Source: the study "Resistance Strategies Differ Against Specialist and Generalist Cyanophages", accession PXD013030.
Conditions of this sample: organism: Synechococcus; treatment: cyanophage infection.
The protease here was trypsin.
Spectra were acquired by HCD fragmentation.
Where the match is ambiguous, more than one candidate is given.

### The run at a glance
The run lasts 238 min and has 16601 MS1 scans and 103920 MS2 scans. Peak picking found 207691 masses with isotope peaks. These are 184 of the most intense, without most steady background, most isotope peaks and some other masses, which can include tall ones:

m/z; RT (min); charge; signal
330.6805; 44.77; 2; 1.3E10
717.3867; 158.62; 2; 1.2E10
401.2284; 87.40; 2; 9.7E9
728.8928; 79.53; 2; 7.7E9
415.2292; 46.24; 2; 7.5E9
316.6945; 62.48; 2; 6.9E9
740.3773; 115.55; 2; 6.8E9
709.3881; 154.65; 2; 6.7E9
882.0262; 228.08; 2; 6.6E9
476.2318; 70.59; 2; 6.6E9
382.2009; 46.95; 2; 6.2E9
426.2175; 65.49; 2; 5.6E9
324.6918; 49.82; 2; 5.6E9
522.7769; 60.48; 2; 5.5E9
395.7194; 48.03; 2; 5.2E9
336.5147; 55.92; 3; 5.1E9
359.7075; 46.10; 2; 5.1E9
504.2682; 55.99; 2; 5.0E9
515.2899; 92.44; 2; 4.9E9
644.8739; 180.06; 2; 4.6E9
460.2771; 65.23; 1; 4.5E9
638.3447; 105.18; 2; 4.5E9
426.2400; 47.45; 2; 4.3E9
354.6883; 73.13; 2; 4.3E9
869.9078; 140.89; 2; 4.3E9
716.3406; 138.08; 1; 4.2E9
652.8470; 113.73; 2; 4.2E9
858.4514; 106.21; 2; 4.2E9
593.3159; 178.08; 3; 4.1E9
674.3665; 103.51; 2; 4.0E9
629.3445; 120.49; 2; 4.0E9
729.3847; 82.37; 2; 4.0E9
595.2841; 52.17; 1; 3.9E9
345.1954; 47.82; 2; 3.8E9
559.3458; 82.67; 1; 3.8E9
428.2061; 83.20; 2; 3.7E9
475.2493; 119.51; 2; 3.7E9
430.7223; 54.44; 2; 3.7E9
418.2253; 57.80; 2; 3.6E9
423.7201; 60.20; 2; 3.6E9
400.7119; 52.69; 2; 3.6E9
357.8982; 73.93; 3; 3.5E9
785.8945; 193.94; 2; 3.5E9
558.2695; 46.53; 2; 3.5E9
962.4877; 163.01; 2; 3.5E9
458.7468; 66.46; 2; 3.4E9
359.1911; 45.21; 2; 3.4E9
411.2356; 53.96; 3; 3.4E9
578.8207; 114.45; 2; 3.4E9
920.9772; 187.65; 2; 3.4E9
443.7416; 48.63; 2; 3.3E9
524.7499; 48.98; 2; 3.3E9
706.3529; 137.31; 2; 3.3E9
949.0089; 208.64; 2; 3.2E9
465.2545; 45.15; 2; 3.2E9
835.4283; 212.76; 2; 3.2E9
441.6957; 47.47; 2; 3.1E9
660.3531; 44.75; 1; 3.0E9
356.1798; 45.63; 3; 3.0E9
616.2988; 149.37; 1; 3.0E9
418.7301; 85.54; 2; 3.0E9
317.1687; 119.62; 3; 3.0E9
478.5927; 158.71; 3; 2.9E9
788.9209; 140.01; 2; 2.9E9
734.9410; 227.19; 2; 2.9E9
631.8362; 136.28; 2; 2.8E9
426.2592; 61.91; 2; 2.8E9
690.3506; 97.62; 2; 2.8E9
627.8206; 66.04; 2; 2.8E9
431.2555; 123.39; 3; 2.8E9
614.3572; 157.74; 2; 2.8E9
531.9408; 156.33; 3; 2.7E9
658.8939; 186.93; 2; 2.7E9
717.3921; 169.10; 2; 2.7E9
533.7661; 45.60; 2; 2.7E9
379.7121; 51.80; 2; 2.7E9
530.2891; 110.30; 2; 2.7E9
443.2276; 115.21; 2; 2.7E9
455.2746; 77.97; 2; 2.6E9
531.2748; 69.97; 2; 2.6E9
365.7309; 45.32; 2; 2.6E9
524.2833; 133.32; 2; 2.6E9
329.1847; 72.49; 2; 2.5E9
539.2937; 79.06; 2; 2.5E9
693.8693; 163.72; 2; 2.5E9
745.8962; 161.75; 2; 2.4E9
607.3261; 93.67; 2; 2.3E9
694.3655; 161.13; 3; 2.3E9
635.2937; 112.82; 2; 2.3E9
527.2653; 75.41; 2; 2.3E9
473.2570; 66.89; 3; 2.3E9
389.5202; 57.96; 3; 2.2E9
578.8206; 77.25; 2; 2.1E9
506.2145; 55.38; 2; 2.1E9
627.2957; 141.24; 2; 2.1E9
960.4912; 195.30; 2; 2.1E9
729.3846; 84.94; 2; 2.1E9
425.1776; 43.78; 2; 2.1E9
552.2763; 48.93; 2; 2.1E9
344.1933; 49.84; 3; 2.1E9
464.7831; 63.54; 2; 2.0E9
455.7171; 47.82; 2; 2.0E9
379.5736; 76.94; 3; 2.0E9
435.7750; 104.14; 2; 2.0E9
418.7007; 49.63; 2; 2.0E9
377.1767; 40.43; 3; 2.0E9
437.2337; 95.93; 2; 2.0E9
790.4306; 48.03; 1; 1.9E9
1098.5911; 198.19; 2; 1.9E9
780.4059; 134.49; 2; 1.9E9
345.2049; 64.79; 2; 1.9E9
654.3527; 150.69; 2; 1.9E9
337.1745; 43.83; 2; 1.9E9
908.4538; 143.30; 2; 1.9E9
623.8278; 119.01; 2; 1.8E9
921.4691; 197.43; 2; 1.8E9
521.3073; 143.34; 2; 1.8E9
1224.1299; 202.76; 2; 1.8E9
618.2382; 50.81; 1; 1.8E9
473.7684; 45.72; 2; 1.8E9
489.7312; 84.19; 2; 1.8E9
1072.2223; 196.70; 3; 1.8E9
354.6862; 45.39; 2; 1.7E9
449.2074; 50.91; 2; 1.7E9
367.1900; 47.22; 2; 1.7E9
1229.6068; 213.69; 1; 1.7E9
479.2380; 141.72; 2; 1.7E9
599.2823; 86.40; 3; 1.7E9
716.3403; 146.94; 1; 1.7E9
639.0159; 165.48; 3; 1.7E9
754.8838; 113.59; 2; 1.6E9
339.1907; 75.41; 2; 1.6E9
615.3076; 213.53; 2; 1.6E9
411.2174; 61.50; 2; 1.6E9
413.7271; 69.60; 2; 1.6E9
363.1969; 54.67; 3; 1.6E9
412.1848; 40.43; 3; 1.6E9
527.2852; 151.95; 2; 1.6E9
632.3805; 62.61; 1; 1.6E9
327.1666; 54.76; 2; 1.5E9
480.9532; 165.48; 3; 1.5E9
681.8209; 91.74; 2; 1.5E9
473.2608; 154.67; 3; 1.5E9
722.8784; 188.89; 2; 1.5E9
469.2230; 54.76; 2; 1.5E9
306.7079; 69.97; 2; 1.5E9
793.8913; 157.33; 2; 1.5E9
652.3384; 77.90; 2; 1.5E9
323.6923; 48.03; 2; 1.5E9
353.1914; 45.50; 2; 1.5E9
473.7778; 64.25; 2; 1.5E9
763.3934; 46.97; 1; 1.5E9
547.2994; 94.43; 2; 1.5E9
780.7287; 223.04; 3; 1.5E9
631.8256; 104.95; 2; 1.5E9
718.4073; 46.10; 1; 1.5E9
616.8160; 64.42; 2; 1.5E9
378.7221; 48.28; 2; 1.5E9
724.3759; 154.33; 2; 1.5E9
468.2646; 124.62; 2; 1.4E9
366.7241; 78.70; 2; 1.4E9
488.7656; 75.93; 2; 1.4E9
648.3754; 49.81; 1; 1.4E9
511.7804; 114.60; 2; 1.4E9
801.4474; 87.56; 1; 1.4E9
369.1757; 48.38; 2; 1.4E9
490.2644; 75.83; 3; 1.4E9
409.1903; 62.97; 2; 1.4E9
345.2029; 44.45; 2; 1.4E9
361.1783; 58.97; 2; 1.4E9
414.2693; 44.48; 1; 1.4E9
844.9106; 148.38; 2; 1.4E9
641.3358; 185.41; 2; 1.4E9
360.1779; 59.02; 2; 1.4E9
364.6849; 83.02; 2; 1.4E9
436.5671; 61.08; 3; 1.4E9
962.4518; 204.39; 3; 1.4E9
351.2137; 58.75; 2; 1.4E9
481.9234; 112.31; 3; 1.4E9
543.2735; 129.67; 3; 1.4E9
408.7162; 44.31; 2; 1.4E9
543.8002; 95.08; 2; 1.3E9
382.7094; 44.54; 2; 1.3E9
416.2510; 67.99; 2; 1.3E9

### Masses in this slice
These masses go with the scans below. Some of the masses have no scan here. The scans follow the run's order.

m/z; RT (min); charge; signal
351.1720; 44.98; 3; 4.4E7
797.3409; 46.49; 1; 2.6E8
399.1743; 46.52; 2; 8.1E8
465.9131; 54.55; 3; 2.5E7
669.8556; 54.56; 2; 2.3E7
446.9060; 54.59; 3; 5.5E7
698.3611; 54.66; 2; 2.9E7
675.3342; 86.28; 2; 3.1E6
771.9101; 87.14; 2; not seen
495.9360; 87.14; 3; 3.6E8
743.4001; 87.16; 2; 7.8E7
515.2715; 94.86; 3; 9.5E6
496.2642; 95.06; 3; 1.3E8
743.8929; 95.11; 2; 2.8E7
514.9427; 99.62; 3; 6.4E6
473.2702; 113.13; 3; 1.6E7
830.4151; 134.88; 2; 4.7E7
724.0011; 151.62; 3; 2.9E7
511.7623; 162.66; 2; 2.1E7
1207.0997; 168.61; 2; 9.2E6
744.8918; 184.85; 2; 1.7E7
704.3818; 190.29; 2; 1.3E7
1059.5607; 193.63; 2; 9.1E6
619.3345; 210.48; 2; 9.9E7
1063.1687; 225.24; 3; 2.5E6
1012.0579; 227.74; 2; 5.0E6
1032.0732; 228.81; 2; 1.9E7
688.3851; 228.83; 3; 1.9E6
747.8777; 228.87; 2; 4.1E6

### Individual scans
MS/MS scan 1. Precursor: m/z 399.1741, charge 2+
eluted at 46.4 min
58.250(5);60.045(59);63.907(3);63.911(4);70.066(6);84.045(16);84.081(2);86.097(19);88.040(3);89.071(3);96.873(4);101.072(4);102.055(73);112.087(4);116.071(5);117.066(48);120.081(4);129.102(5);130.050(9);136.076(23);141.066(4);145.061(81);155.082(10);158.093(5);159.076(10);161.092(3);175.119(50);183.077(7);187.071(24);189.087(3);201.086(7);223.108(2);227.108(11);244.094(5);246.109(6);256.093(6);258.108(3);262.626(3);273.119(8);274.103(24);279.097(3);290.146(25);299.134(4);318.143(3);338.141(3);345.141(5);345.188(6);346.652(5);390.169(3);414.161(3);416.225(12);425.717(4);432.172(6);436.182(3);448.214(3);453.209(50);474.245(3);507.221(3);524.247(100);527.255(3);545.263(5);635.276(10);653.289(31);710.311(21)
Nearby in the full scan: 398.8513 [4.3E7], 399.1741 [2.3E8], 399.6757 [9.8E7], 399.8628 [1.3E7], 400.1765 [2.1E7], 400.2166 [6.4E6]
Suggested sequence: SGEAYDR
ID confidence: 99%
Alternative assignments: none
Labelled peaks:
- 60.045: a1
- 84.045: imm E-H2O
- 88.040: imm D
- 102.055: imm E
- 112.087: imm R-NH3
- 117.066: a2
- 136.076: imm Y
- 145.061: b2
- 158.093: y1-NH3
- 159.076: GE-CO internal
- 175.119: y1
- 183.077: EA-H2O internal
- 187.071: GE internal
- 201.086: EA internal
- 246.109: a3
- 256.093: b3-H2O
- 258.108: GEA internal
- 262.626: y4++
- 273.119: y2-NH3
- 274.103: b3
- 279.097: YD internal
- 290.146: y2
- 318.143: y5-H2O++
- 345.141: b4
- 346.652: y6-H2O++
- 390.169: p-H2O++
- 436.182: y3-NH3
- 453.209: y3
- 507.221: y4-NH3
- 524.247: y4
- 635.276: y5-H2O
- 653.289: y5
- 710.311: y6

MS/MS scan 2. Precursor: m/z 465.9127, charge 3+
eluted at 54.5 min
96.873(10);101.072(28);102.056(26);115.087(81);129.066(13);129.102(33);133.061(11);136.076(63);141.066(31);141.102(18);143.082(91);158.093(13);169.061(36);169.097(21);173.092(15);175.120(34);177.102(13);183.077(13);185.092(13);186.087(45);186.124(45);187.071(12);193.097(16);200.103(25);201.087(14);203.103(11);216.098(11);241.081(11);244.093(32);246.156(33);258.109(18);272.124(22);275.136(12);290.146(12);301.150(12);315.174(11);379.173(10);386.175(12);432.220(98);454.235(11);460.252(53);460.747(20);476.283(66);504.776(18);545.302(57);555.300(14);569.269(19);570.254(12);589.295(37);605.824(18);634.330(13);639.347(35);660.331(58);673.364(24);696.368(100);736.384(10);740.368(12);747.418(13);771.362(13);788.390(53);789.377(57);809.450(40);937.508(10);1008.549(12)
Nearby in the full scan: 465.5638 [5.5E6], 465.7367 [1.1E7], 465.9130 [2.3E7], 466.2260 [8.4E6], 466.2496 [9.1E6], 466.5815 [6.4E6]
Suggested sequence: ANTTAQIGYGSK[Carbamidomethyl]K
ID confidence: 45%
Alternative assignments: ANTTAQIGYGSKK[Carbamidomethyl] 25%
The doubt is over which residue is modified.
Labelled peaks (best match):
- 101.072: imm Q
- 129.102: y1-H2O
- 136.076: imm Y
- 158.093: a2
- 169.061: b2-NH3
- 186.087: b2
- 301.150: TAQ internal
- 460.252: y8-H2O++
- 460.747: y8-NH3++
- 476.283: y4
- 504.776: y9++
- 555.300: y10++
- 569.269: b6-H2O
- 570.254: b6-NH3
- 605.824: y11++
- 639.347: y5
- 696.368: y6
- 809.450: y7
- 937.508: y8
- 1008.549: y9

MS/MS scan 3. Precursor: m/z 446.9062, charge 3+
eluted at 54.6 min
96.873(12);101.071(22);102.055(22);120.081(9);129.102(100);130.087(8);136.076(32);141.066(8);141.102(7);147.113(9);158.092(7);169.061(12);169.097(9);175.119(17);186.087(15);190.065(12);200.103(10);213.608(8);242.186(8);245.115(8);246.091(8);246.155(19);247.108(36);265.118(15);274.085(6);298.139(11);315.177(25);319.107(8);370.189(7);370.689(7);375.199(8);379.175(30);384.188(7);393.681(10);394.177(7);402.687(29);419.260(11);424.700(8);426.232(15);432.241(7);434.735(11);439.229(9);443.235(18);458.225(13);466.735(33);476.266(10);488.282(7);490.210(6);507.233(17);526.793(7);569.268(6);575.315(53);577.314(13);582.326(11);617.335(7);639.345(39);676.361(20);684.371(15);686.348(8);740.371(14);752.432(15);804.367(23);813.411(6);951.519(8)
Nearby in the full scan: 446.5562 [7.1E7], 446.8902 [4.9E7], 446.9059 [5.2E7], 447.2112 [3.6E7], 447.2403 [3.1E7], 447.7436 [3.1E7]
Suggested sequence: ANTTAQIGYGSKK
ID confidence: 99%
Alternative assignments: none
Labelled peaks:
- 101.071: imm Q
- 129.102: y1-H2O
- 130.087: y1-NH3
- 136.076: imm Y
- 147.113: y1
- 158.092: a2
- 169.061: b2-NH3
- 186.087: b2
- 419.260: y4
- 432.241: y8-NH3++
- 476.266: y9++
- 526.793: y10++
- 569.268: b6-H2O
- 577.314: y11++
- 582.326: y5
- 639.345: y6
- 752.432: y7
- 951.519: y9

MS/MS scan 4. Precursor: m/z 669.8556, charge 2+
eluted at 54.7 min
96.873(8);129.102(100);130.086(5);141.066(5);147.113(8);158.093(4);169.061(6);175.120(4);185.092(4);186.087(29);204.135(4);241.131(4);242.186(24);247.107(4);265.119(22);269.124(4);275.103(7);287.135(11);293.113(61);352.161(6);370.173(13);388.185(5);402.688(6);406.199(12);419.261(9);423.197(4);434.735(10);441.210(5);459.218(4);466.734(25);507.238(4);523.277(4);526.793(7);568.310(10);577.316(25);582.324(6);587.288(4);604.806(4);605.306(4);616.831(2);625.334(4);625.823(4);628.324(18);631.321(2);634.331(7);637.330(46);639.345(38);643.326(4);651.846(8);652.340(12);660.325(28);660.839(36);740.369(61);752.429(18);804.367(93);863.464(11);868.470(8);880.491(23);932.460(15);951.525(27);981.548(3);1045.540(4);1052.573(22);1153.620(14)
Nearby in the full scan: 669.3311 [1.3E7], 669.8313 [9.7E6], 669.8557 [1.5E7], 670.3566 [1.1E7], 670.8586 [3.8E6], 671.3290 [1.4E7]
Same neutral mass as scan 3, in a different charge state and at about the same time. Shared peaks include that scan's y1, y4, y5, y6, y7, y9, y10++ and y11++.
Suggested sequence: ANTTAQIGYGSKK
ID confidence: 99%
Alternative assignments: none
Labelled peaks:
- 129.102: y1-H2O
- 130.086: y1-NH3
- 147.113: y1
- 158.093: a2
- 169.061: b2-NH3
- 186.087: b2
- 269.124: b3-H2O
- 287.135: b3
- 370.173: b4-H2O
- 388.185: b4
- 419.261: y4
- 441.210: b5-H2O
- 459.218: b5
- 526.793: y10++
- 568.310: y11-H2O++
- 577.316: y11++
- 582.324: y5
- 625.334: y12-H2O++
- 625.823: y12-NH3++
- 634.331: y12++
- 639.345: y6
- 752.429: y7
- 863.464: y8-NH3
- 880.491: y8
- 951.525: y9
- 1052.573: y10
- 1153.620: y11
Probably co-isolated: EYIKPAEQGM[Oxidation]R, charge 2, m/z 669.33; its peaks: y1 175.120, b2 293.113, b3 406.199, y4 507.238, y7 804.367, y8 932.460, y9 1045.540

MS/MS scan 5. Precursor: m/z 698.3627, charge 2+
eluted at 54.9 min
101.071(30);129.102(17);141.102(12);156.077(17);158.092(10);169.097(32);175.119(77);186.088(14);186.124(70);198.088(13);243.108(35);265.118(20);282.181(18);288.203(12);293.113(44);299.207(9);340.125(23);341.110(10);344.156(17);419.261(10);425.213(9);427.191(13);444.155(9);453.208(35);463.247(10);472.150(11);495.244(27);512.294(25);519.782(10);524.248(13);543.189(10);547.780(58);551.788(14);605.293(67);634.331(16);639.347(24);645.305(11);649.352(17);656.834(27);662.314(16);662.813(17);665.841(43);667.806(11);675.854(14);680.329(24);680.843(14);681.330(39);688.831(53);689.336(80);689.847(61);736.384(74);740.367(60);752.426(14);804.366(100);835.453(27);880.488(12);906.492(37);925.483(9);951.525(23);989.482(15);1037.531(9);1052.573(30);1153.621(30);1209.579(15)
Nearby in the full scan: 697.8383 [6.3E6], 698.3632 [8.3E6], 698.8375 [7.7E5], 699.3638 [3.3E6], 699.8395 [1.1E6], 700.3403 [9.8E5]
Against scan 3, the neutral mass is about 57.01 Da heavier. The peaks in common include scan 3's y4, y6, y7 and y9. Shifted by that mass: that scan's b2 to 243.108.
Suggested sequence: [Carbamidomethyl]-ANTTAQIGYGSKK
ID confidence: 65%
Alternative assignments: none
Labelled peaks:
- 101.071: a1
- 129.102: y1-H2O
- 243.108: b2
- 344.156: b3
- 419.261: y4
- 427.191: b4-H2O
- 634.331: y12++
- 639.347: y6
- 689.847: p-NH3++
- 752.426: y7
- 880.488: y8
- 951.525: y9
- 1052.573: y10
- 1153.621: y11

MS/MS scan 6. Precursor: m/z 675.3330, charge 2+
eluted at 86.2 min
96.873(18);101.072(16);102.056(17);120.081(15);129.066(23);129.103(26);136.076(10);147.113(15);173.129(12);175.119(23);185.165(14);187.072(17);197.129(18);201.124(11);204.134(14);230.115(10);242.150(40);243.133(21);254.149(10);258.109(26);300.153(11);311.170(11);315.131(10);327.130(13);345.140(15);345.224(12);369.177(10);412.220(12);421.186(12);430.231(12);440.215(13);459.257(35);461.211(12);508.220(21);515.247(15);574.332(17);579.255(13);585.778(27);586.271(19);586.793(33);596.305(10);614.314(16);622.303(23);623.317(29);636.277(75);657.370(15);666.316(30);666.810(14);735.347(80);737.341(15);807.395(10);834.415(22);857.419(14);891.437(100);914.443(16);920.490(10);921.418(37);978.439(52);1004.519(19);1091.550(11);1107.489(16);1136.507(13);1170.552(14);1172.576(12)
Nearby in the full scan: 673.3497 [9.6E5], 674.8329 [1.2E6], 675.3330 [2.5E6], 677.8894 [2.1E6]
Suggested sequence: AGESLGVVGASGC[Carbamidomethyl]GK as its M+1 isotope
ID confidence: 99%
Alternative assignments: none
Labelled peaks:
- 101.072: a2
- 102.056: imm E
- 129.066: b2
- 129.103: y1-H2O
- 147.113: y1
- 173.129: SL-CO internal
- 187.072: GE internal
- 201.124: SL internal
- 204.134: y2
- 230.115: a3
- 258.109: b3
- 327.130: b4-H2O
- 345.140: b4
- 421.186: y4
- 440.215: b5-H2O
- 508.220: y5
- 515.247: b6
- 579.255: y6
- 596.305: b7-H2O
- 614.314: b7
- 636.277: y7
- 666.316: p-NH3++
- 735.347: y8
- 834.415: y9
- 891.437: y10
- 1004.519: y11
- 1091.550: y12

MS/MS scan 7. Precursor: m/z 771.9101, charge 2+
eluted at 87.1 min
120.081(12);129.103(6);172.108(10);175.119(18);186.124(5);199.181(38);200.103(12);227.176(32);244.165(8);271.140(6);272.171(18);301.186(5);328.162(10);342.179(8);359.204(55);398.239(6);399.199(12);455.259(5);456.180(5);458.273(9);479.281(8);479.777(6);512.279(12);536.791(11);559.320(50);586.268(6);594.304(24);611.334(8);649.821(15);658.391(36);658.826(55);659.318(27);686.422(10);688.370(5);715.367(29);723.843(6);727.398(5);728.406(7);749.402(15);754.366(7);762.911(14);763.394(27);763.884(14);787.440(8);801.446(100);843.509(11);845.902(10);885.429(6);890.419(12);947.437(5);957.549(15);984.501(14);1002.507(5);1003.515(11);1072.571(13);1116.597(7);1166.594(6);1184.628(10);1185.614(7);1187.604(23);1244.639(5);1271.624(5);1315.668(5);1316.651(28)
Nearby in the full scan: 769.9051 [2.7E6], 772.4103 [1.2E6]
Suggested sequence: LLEDDNK[Carbamidomethyl]VTVSPR
ID confidence: 90%
Alternative assignments: none
Labelled peaks:
- 175.119: y1
- 199.181: a2
- 227.176: b2
- 272.171: y2
- 342.179: y3-NH3
- 359.204: y3
- 458.273: y4
- 479.281: y8++
- 536.791: y9++
- 559.320: y5
- 586.268: b5
- 594.304: y10++
- 649.821: y11-H2O++
- 658.391: y6
- 658.826: y11++
- 715.367: y12++
- 762.911: p-H2O++
- 763.394: p-NH3++
- 843.509: y7
- 885.429: b7
- 957.549: y8
- 984.501: b8
- 1072.571: y9
- 1166.594: b10-H2O
- 1184.628: b10
- 1187.604: y10
- 1316.651: y11

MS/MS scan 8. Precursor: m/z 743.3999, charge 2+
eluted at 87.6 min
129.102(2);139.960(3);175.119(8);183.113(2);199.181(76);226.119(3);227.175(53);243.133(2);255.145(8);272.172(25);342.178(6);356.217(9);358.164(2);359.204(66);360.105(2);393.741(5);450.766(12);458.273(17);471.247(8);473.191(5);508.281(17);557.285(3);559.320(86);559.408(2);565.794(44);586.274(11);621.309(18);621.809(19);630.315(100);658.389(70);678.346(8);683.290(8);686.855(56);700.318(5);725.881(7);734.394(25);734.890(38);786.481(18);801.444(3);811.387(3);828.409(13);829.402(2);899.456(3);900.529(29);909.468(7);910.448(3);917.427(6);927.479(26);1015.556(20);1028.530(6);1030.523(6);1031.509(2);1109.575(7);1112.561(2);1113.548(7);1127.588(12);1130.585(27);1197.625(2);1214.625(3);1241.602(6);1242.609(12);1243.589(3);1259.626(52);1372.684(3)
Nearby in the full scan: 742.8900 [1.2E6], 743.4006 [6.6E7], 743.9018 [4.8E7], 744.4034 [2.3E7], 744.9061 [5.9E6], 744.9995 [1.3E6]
Relative to scan 7, this peptide measures about 57.02 Da lighter. Shared peaks include that scan's b2, b5, y1, y2, y3, y4, y5 and y6. Moved by the same mass: scan 7's b7 to 828.409, b8 to 927.479, b10 to 1127.588, y7 to 786.481, y8 to 900.529.
Suggested sequence: LLEDDNKVTVSPR
ID confidence: 99%
Alternative assignments: none
Labelled peaks:
- 175.119: y1
- 199.181: a2
- 227.175: b2
- 243.133: LE internal
- 255.145: y2-NH3
- 272.172: y2
- 342.178: y3-NH3
- 356.217: b3
- 358.164: LED internal
- 359.204: y3
- 360.105: EDD internal
- 393.741: y7++
- 450.766: y8++
- 458.273: y4
- 471.247: b4
- 473.191: LEDD internal
- 508.281: y9++
- 557.285: y10-NH3++
- 559.320: y5
- 565.794: y10++
- 586.274: b5
- 621.309: y11-H2O++
- 621.809: y11-NH3++
- 630.315: y11++
- 658.389: y6
- 678.346: y12-NH3++
- 683.290: b6-NH3
- 686.855: y12++
- 700.318: b6
- 734.394: p-H2O++
- 734.890: p-NH3++
- 786.481: y7
- 811.387: b7-NH3
- 828.409: b7
- 900.529: y8
- 909.468: b8-H2O
- 910.448: b8-NH3
- 927.479: b8
- 1015.556: y9
- 1028.530: b9
- 1109.575: b10-H2O
- 1112.561: y10-H2O
- 1113.548: y10-NH3
- 1127.588: b10
- 1130.585: y10
- 1214.625: b11
- 1241.602: y11-H2O
- 1242.609: y11-NH3
- 1259.626: y11

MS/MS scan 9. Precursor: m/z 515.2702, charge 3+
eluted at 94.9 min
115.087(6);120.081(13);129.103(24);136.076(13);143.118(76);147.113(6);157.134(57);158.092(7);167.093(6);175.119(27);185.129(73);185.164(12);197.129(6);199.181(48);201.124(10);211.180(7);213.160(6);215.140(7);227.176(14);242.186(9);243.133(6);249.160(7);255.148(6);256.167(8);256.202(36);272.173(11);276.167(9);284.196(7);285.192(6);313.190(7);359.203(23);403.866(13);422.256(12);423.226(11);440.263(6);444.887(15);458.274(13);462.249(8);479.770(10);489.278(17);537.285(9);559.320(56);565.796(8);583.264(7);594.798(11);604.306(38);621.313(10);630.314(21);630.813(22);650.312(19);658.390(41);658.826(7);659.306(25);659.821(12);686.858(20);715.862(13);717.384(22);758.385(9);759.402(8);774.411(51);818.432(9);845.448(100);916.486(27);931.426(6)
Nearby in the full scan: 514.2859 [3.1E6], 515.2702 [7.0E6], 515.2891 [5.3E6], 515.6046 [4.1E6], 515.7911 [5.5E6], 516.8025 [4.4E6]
Relative to scan 7, this peptide measures about 0.98 Da heavier. Shared peaks include that scan's b2, y1, y2, y3, y4, y5 and y6. Moved by the same mass, divided by the ion's charge: that scan's y8++ to 479.770, y9++ to 537.285, y10++ to 594.798, y12++ to 715.862.
Suggested sequence: LLEDDNK[Carboxymethyl]VTVSPR
ID confidence: 75%
Alternative assignments: none
Labelled peaks:
- 158.092: y1-NH3
- 175.119: y1
- 199.181: a2
- 227.176: b2
- 255.148: y2-NH3
- 272.173: y2
- 359.203: y3
- 440.263: y4-H2O
- 458.274: y4
- 479.770: y8++
- 537.285: y9++
- 559.320: y5
- 594.798: y10++
- 650.312: y11-H2O++
- 658.390: y6
- 715.862: y12++

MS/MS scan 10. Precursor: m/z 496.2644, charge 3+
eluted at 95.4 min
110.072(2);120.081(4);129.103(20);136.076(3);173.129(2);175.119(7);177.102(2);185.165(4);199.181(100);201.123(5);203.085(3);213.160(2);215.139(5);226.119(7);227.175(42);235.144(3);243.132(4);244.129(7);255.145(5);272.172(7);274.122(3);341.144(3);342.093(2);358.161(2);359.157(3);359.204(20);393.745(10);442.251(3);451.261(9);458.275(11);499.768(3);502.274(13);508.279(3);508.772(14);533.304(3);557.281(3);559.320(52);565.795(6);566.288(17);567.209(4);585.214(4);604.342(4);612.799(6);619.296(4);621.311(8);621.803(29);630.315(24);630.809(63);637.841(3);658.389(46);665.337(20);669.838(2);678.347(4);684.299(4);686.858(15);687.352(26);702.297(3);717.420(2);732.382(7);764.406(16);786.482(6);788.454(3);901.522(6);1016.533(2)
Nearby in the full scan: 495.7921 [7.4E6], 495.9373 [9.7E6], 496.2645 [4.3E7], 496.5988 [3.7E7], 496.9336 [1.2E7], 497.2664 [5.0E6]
Relative to scan 8, the neutral mass is about 0.99 Da heavier. The peaks in common include that scan's y1, y2, y3, y4, y5, y6, y7 and y7++. Shifted by that mass, divided by the ion's charge: that scan's y8 to 901.522, y8++ to 451.261, y9 to 1016.533, y9++ to 508.772, y10++ to 566.288.
Suggested sequence: LLEDDN[Deamidated]KVTVSPR
ID confidence: 99%
Alternative assignments: none
Labelled peaks:
- 173.129: VT-CO internal
- 175.119: y1
- 199.181: a2
- 201.123: VT internal
- 227.175: b2
- 244.129: N[Deamidated]K internal
- 255.145: y2-NH3
- 272.172: y2
- 358.161: LED internal
- 359.157: DN[Deamidated]K internal
- 359.204: y3
- 393.745: y7++
- 442.251: y8-H2O++
- 451.261: y8++
- 458.275: y4
- 499.768: y9-H2O++
- 508.772: y9++
- 557.281: y10-H2O++
- 559.320: y5
- 566.288: y10++
- 621.803: y11-H2O++
- 630.809: y11++
- 658.389: y6
- 678.347: y12-H2O++
- 687.352: y12++
- 786.482: y7
- 901.522: y8
- 1016.533: y9

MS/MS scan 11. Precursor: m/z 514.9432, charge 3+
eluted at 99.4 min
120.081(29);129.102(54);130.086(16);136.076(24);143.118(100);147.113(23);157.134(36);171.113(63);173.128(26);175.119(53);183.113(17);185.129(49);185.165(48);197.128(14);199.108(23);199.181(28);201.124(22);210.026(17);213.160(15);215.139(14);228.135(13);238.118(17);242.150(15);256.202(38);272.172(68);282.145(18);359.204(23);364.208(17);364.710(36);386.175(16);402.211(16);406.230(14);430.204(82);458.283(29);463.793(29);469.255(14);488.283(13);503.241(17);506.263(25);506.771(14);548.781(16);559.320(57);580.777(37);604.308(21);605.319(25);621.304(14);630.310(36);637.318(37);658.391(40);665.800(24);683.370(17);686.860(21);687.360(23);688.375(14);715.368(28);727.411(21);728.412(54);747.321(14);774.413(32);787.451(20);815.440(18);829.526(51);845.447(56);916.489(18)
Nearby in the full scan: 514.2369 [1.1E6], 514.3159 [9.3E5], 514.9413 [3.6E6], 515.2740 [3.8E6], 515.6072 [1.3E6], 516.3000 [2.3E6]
The same neutral mass as scan 7, at another charge, but 12 min later. A modification may sit on another residue here, which would move the fragments between the two sites. The peaks in common include scan 7's y1, y2, y3, y5 and y6.
Suggested sequence: [Carbamidomethyl]-LLEDDNKVTVSPR
ID confidence: 75%
Alternative assignments: none
Labelled peaks:
- 143.118: a1
- 171.113: b1
- 175.119: y1
- 256.202: a2
- 272.172: y2
- 359.204: y3
- 559.320: y5
- 630.310: y11++
- 658.391: y6
- 686.860: y12++
- 687.360: y12++ 13C

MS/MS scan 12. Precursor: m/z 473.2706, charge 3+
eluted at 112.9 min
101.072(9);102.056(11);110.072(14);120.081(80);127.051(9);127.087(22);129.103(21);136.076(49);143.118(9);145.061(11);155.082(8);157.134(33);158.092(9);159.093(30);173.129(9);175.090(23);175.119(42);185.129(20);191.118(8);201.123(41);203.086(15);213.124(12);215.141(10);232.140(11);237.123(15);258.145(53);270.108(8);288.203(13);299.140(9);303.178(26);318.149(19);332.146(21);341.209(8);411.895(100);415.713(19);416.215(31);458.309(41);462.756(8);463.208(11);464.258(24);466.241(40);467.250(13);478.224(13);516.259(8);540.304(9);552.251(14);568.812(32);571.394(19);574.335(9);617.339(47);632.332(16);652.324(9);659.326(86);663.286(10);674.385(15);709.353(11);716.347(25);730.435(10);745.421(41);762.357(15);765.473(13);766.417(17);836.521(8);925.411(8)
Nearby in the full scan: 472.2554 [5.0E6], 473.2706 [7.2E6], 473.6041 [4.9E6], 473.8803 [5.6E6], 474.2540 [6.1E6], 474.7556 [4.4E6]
Suggested sequence: LAPGDQAGHIGILR
ID confidence: 99%
Alternative assignments: none
Labelled peaks:
- 101.072: imm Q
- 110.072: imm H
- 157.134: a2
- 158.092: y1-NH3
- 175.119: y1
- 185.129: b2
- 270.108: PGD internal
- 288.203: y2
- 411.895: y12+++
- 458.309: y4
- 540.304: y10++
- 568.812: y11++
- 571.394: y5
- 617.339: y12++
- 765.473: y7

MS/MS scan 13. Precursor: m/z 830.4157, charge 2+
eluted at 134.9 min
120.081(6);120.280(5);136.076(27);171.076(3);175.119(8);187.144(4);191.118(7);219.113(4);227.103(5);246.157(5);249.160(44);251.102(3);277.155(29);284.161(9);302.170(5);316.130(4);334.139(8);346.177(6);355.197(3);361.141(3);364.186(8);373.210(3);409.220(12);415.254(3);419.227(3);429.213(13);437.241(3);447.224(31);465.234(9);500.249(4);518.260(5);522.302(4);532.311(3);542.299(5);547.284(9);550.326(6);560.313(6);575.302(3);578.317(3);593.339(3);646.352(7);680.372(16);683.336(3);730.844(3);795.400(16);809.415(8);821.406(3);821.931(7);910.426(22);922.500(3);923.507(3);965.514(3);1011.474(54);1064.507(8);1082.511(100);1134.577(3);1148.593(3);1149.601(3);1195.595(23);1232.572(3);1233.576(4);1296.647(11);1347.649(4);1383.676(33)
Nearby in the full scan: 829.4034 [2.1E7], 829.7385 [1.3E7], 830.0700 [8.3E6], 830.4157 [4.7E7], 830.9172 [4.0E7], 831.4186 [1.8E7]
Suggested sequence: IYSTIATDDSAIYAR
ID confidence: 99%
Alternative assignments: none
Labelled peaks:
- 136.076: imm Y
- 175.119: y1
- 246.157: y2
- 249.160: a2
- 251.102: YS internal
- 277.155: b2
- 284.161: STI-H2O internal
- 302.170: STI internal
- 346.177: b3-H2O
- 364.186: b3
- 373.210: STIA internal
- 409.220: y3
- 419.227: AIYA internal
- 437.241: a4
- 447.224: b4-H2O
- 465.234: b4
- 522.302: y4
- 550.326: a5
- 560.313: b5-H2O
- 578.317: b5
- 593.339: y5
- 680.372: y6
- 683.336: y13-H2O++
- 795.400: y7
- 821.406: p-H2O++
- 910.426: y8
- 1011.474: y9
- 1064.507: y10-H2O
- 1082.511: y10
- 1195.595: y11
- 1296.647: y12
- 1383.676: y13

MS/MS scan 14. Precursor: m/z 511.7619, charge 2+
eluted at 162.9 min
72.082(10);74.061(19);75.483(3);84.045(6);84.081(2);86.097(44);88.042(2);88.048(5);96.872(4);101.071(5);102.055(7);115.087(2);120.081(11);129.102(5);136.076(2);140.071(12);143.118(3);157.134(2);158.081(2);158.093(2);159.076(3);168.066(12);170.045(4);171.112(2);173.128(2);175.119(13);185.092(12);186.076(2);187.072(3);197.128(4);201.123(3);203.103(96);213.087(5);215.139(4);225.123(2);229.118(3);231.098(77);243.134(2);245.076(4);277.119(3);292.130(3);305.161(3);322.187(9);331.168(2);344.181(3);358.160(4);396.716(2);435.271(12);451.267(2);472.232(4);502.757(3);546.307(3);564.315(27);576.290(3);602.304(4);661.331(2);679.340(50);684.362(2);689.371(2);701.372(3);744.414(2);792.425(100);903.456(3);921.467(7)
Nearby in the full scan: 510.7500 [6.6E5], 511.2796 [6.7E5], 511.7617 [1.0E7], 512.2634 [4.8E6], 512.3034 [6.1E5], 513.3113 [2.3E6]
Suggested sequence: TELDELFR
ID confidence: 99%
Alternative assignments: none
Labelled peaks:
- 74.061: a1
- 84.045: imm E-H2O
- 86.097: imm L/I
- 102.055: imm E
- 120.081: imm F
- 158.093: y1-NH3
- 175.119: y1
- 201.123: LD-CO internal
- 203.103: a2
- 213.087: b2-H2O
- 215.139: EL-CO internal
- 225.123: EL-H2O internal
- 229.118: LD internal
- 231.098: b2
- 243.134: EL internal
- 245.076: DE internal
- 305.161: y2-NH3
- 322.187: y2
- 331.168: y5-H2O++
- 344.181: b3
- 358.160: ELD internal
- 396.716: y6++
- 435.271: y3
- 502.757: p-H2O++
- 546.307: y4-H2O
- 564.315: y4
- 661.331: y5-H2O
- 679.340: y5
- 792.425: y6
- 903.456: y7-H2O
- 921.467: y7

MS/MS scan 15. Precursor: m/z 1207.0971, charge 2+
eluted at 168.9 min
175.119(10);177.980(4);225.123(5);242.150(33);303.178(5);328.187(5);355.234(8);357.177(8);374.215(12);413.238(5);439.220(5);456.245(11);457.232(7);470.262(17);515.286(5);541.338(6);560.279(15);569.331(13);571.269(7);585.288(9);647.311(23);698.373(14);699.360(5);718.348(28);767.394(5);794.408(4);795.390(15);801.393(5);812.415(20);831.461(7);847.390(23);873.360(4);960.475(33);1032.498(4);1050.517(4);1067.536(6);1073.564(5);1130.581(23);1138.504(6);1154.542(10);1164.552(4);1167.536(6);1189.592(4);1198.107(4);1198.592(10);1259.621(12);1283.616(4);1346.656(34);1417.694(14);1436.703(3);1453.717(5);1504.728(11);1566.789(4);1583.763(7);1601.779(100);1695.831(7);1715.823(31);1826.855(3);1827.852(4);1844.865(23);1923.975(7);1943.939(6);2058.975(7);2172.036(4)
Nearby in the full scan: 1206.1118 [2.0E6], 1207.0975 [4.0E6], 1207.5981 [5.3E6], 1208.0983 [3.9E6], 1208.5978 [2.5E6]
Suggested sequence: IQLDVENPSASEGILEASGEAQR
ID confidence: 99%
Alternative assignments: none
Labelled peaks:
- 175.119: y1
- 225.123: b2-NH3
- 242.150: b2
- 303.178: y2
- 328.187: LDV internal
- 355.234: b3
- 357.177: QLD internal
- 374.215: y3
- 413.238: EGIL internal
- 456.245: QLDV internal
- 457.232: LDVE internal
- 470.262: b4
- 541.338: a5
- 560.279: y5
- 569.331: b5
- 647.311: y6
- 698.373: b6
- 718.348: y7
- 794.408: b7-H2O
- 795.390: b7-NH3
- 801.393: y16++
- 812.415: b7
- 847.390: y8
- 960.475: y9
- 1050.517: b10-NH3
- 1067.536: b10
- 1073.564: y10
- 1130.581: y11
- 1198.592: p-NH3++
- 1259.621: y12
- 1283.616: b12
- 1346.656: y13
- 1417.694: y14
- 1436.703: b14-NH3
- 1453.717: b14
- 1504.728: y15
- 1566.789: b15
- 1583.763: y16-H2O
- 1601.779: y16
- 1695.831: b16
- 1715.823: y17
- 1826.855: y18-H2O
- 1827.852: y18-NH3
- 1844.865: y18
- 1943.939: y19
- 2058.975: y20
- 2172.036: y21

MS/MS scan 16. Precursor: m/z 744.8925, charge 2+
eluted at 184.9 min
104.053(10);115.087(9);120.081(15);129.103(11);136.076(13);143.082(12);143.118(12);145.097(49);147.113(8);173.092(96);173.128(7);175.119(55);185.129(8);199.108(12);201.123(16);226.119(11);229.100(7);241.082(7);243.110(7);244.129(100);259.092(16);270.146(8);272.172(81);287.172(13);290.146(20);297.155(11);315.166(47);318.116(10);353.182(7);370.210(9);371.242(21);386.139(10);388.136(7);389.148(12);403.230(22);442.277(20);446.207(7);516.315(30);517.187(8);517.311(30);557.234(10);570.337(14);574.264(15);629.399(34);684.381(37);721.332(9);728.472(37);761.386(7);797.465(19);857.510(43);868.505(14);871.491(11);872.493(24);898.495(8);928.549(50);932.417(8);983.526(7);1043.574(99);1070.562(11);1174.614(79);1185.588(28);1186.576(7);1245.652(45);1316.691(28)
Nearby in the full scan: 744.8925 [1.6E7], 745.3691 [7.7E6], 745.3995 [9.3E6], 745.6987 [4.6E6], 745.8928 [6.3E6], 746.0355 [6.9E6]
Suggested sequence: TAAAMDAEVLLLDR
ID confidence: 99%
Alternative assignments: none
Labelled peaks:
- 104.053: imm M
- 145.097: a2
- 173.092: b2
- 175.119: y1
- 226.119: b3-H2O
- 244.129: b3
- 287.172: a4
- 290.146: y2
- 297.155: b4-H2O
- 315.166: b4
- 389.148: AAMD internal
- 403.230: y3
- 446.207: b5
- 516.315: y4
- 629.399: y5
- 728.472: y6
- 857.510: y7
- 928.549: y8
- 1043.574: y9
- 1174.614: y10
- 1245.652: y11
- 1316.691: y12
Probably co-isolated: AAGM[Oxidation]NLFQTVDSDALNQAVPR, charge 3, m/z 745.37; its peaks: b2 143.082, y2 272.172, y3 371.242, y4 442.277, y5 570.337, b6 574.264, y6 684.381, b7 721.332, y7 797.465, y8 868.505, y9 983.526, y10 1070.562, y11 1185.588

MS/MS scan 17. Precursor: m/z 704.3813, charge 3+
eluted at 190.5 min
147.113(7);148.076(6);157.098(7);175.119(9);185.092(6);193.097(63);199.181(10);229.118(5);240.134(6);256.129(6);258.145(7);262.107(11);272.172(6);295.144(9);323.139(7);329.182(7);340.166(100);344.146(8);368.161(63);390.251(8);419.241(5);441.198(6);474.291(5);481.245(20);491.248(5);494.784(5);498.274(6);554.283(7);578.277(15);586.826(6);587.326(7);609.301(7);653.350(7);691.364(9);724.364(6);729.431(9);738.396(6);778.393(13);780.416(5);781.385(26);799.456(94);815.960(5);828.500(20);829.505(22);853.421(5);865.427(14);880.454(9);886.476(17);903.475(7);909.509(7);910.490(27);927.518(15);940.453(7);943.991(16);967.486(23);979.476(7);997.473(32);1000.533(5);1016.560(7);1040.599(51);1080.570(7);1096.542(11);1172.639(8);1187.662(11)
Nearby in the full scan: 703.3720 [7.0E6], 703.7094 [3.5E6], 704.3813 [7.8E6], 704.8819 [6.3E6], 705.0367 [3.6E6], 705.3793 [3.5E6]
Suggested sequence: unassigned
A peptide near this m/z would explain some peaks: GSIALSVGGSYELR, charge 2, m/z 704.88; its peaks: y1 175.119, b3 258.145, b4 329.182, y6 724.364, y7 781.385, y8 880.454, y9 967.486, y10 1080.570

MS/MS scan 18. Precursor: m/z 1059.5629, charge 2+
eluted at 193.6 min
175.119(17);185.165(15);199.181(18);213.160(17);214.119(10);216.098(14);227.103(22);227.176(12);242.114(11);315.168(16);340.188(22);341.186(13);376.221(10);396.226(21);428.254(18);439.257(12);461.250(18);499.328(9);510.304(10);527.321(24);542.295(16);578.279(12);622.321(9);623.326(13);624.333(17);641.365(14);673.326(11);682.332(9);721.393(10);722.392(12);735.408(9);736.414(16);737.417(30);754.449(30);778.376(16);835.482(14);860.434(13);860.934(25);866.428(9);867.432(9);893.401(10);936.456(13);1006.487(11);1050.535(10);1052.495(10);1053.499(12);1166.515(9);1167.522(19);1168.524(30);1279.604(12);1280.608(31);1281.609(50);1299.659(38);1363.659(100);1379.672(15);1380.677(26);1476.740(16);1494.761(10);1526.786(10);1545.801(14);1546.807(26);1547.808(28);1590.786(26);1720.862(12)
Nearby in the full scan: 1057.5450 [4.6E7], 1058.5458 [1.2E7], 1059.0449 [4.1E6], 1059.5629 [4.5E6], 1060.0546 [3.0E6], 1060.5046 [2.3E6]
Suggested sequence: LVTNVNLPLM[Oxidation]LDSTEWQK as its M+1 isotope
ID confidence: 85%
Alternative assignments: none
Labelled peaks:
- 185.165: a2
- 213.160: b2
- 315.168: VTN internal
- 428.254: b4
- 461.250: y3
- 499.328: a5
- 527.321: b5
- 624.333: b6-NH3
- 641.365: b6
- 673.326: y5-H2O
- 682.332: y11++
- 737.417: b7-NH3
- 754.449: b7
- 778.376: y6
- 893.401: y7
- 1006.487: y8
- 1050.535: p-NH3++
- 1299.659: y11-CH4SO
- 1363.659: y11
- 1476.740: y12
- 1526.786: y13-CH4SO
- 1590.786: y13

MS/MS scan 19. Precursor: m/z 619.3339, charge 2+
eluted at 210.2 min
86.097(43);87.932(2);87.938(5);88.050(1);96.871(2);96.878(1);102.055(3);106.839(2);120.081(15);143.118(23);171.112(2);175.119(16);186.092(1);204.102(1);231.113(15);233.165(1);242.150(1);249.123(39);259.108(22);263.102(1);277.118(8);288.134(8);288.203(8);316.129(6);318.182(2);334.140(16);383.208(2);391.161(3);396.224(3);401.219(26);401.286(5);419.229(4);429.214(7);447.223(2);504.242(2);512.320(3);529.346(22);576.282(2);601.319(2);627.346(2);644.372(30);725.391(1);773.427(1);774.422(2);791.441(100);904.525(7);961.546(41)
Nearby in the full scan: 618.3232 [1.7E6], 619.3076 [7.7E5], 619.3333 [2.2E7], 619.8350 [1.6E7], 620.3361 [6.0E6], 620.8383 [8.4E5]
Suggested sequence: EFGIFDQLIR
ID confidence: 99%
Alternative assignments: none
Labelled peaks:
- 86.097: imm L/I
- 102.055: a1
- 120.081: imm F
- 143.118: GI-CO internal
- 171.112: GI internal
- 175.119: y1
- 242.150: QL internal
- 249.123: a2
- 259.108: b2-H2O
- 263.102: FD internal
- 277.118: b2
- 288.203: y2
- 316.129: b3-H2O
- 318.182: FGI internal
- 334.140: b3
- 391.161: FDQ internal
- 396.224: y6++
- 401.286: y3
- 419.229: a4
- 429.214: b4-H2O
- 447.223: b4
- 504.242: IFDQ internal
- 512.320: y4-NH3
- 529.346: y4
- 576.282: b5-H2O
- 627.346: y5-NH3
- 644.372: y5
- 773.427: y6-H2O
- 774.422: y6-NH3
- 791.441: y6
- 904.525: y7
- 961.546: y8

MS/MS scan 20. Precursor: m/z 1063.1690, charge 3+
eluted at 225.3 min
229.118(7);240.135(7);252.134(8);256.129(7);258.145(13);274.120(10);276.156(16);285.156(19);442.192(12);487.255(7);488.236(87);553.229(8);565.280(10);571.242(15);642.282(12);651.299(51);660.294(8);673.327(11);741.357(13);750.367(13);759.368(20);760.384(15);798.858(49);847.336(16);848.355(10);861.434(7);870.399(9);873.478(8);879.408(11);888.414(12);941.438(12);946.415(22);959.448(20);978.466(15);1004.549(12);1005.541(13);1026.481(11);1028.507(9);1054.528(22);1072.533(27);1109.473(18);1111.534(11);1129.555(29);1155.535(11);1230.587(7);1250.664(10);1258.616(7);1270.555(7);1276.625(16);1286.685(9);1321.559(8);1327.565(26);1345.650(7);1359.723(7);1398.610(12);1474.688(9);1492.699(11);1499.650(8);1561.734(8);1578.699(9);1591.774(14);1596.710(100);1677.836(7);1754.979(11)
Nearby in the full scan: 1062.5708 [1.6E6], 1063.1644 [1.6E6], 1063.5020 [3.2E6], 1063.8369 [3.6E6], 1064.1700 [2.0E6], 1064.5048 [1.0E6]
Suggested sequence: EAGPSFAVEALGFSEVPTAGDEFEVYPDEK
ID confidence: 90%
Alternative assignments: none
Labelled peaks:
- 229.118: VE internal
- 258.145: y2-H2O
- 276.156: y2
- 442.192: b5
- 488.236: y4
- 642.282: b7-H2O
- 651.299: y5
- 660.294: b7
- 741.357: b8-H2O
- 750.367: y6
- 759.368: b8
- 798.858: y14++
- 870.399: b9-H2O
- 879.408: y7
- 888.414: b9
- 941.438: b10-H2O
- 959.448: b10
- 1026.481: y8
- 1054.528: b11-H2O
- 1072.533: b11
- 1111.534: b12-H2O
- 1129.555: b12
- 1155.535: y9
- 1258.616: b13-H2O
- 1270.555: y10
- 1276.625: b13
- 1327.565: y11
- 1345.650: b14-H2O
- 1398.610: y12
- 1474.688: b15-H2O
- 1492.699: b15
- 1499.650: y13
- 1578.699: y14-H2O
- 1591.774: b16
- 1596.710: y14

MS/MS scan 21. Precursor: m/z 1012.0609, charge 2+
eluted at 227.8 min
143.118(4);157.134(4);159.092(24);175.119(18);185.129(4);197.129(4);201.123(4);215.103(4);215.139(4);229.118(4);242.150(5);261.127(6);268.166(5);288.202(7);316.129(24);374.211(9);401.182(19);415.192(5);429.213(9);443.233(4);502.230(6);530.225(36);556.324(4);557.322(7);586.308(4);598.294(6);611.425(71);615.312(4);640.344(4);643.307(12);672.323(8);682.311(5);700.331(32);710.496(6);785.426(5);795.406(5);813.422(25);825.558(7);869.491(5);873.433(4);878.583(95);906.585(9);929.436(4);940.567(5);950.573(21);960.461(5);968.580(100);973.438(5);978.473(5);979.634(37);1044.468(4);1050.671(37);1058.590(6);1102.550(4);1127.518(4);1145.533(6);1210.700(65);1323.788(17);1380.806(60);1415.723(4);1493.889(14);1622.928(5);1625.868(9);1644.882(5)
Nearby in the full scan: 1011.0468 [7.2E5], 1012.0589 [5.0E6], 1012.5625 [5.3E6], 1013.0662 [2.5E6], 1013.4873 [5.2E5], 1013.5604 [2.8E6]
Suggested sequence: DVWELGLC[Carbamidomethyl]ATPAVPLLIR
ID confidence: 99%
Alternative assignments: none
Labelled peaks:
- 159.092: imm W
- 175.119: y1
- 197.129: VP internal
- 215.103: b2
- 268.166: PAV internal
- 288.202: y2
- 316.129: WE internal
- 401.182: b3
- 429.213: WEL internal
- 502.230: a4
- 530.225: b4
- 611.425: y5
- 615.312: a5
- 643.307: b5
- 700.331: b6
- 710.496: y6
- 795.406: b7-H2O
- 813.422: b7
- 878.583: y8
- 973.438: b8
- 979.634: y9
- 1050.671: y10
- 1127.518: b10-H2O
- 1145.533: b10
- 1210.700: y11
- 1323.788: y12
- 1380.806: y13
- 1493.889: y14
- 1622.928: y15

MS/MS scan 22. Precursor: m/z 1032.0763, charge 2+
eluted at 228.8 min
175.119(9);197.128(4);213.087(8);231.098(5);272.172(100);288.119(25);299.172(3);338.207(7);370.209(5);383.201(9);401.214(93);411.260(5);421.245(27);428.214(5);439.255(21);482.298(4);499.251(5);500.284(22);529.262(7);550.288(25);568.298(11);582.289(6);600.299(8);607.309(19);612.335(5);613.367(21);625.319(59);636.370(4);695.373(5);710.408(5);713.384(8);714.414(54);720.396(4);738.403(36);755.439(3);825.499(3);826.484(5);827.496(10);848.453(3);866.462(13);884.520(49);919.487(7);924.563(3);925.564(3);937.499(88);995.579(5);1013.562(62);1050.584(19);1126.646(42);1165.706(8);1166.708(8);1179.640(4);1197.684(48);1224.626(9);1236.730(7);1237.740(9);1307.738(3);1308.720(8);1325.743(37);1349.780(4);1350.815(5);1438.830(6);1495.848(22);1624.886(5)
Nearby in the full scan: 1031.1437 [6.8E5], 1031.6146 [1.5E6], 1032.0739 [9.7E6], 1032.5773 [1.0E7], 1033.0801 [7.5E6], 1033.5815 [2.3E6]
Suggested sequence: [Gln->pyro-Glu]-QLLTEGLQAIEGITLVEPR
ID confidence: 99%
Alternative assignments: none
Labelled peaks:
- 175.119: y1
- 197.128: a2
- 213.087: TE-H2O internal
- 231.098: TE internal
- 272.172: y2
- 288.119: TEG internal
- 299.172: GLQ internal
- 338.207: b3
- 370.209: GLQA internal
- 383.201: y3-H2O
- 401.214: y3
- 411.260: a4
- 421.245: b4-H2O
- 428.214: EGLQ internal
- 439.255: b4
- 500.284: y4
- 550.288: b5-H2O
- 568.298: b5
- 607.309: b6-H2O
- 613.367: y5
- 625.319: b6
- 710.408: a7
- 714.414: y6
- 720.396: b7-H2O
- 738.403: b7
- 827.496: y7
- 848.453: b8-H2O
- 866.462: b8
- 884.520: y8
- 919.487: b9-H2O
- 937.499: b9
- 1013.562: y9
- 1050.584: b10
- 1126.646: y10
- 1197.684: y11
- 1307.738: y12-H2O
- 1308.720: y12-NH3
- 1325.743: y12
- 1438.830: y13
- 1495.848: y14
- 1624.886: y15

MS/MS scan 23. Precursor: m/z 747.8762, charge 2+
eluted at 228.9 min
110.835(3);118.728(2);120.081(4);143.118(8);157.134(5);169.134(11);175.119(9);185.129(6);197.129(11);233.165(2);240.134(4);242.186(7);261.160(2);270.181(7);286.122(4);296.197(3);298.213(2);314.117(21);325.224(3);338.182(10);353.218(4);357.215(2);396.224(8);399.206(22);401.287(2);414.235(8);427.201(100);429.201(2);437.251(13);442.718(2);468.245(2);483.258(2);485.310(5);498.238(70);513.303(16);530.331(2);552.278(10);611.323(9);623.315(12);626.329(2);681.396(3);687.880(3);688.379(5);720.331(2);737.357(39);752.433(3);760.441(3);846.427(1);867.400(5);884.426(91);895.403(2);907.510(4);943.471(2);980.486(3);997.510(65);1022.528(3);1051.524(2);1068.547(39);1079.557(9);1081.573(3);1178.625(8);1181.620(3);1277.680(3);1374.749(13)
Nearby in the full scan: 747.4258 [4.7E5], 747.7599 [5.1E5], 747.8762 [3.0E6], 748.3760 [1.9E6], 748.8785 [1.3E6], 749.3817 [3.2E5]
Suggested sequence: C[Pyro-carbamidomethyl]GLLALFNADVYR
ID confidence: 70%
Alternative assignments: none
Labelled peaks:
- 120.081: imm F
- 157.134: LA-CO internal
- 175.119: y1
- 185.129: LA internal
- 233.165: LF-CO internal
- 261.160: LF internal
- 286.122: a3
- 298.213: LLA internal
- 314.117: b3
- 338.182: y2
- 399.206: a4
- 427.201: b4
- 437.251: y3
- 442.718: y7++
- 498.238: b5
- 552.278: y4
- 611.323: b6
- 623.315: y5
- 720.331: y6-NH3
- 737.357: y6
- 867.400: y7-NH3
- 884.426: y7
- 943.471: b9
- 980.486: y8-NH3
- 997.510: y8
- 1051.524: y9-NH3
- 1068.547: y9
- 1277.680: y11-NH3

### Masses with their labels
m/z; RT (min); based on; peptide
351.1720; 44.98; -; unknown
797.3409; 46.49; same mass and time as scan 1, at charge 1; SGEAYDR
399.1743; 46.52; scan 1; SGEAYDR
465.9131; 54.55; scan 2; ANTTAQIGYGSK[Carbamidomethyl]K (only a guess)
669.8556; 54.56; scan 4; ANTTAQIGYGSKK
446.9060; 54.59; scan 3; ANTTAQIGYGSKK
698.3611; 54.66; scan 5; [Carbamidomethyl]-ANTTAQIGYGSKK (uncertain)
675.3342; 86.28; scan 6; AGESLGVVGASGC[Carbamidomethyl]GK as its M+1 isotope
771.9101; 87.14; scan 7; LLEDDNK[Carbamidomethyl]VTVSPR
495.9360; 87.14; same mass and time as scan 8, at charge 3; LLEDDNKVTVSPR
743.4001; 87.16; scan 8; LLEDDNKVTVSPR
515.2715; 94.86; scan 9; LLEDDNK[Carboxymethyl]VTVSPR (uncertain)
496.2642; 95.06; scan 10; LLEDDN[Deamidated]KVTVSPR
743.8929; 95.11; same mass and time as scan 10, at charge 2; LLEDDN[Deamidated]KVTVSPR
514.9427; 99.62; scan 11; [Carbamidomethyl]-LLEDDNKVTVSPR (uncertain)
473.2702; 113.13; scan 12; LAPGDQAGHIGILR
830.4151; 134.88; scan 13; IYSTIATDDSAIYAR
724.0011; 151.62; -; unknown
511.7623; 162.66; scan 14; TELDELFR
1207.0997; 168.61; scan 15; IQLDVENPSASEGILEASGEAQR
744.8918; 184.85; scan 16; TAAAMDAEVLLLDR
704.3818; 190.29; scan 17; unknown
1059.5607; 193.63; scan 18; LVTNVNLPLM[Oxidation]LDSTEWQK as its M+1 isotope
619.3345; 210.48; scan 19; EFGIFDQLIR
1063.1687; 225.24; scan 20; EAGPSFAVEALGFSEVPTAGDEFEVYPDEK
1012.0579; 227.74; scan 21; DVWELGLC[Carbamidomethyl]ATPAVPLLIR
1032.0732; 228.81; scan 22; [Gln->pyro-Glu]-QLLTEGLQAIEGITLVEPR
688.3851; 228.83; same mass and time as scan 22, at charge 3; [Gln->pyro-Glu]-QLLTEGLQAIEGITLVEPR
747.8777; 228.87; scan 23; C[Pyro-carbamidomethyl]GLLALFNADVYR (uncertain)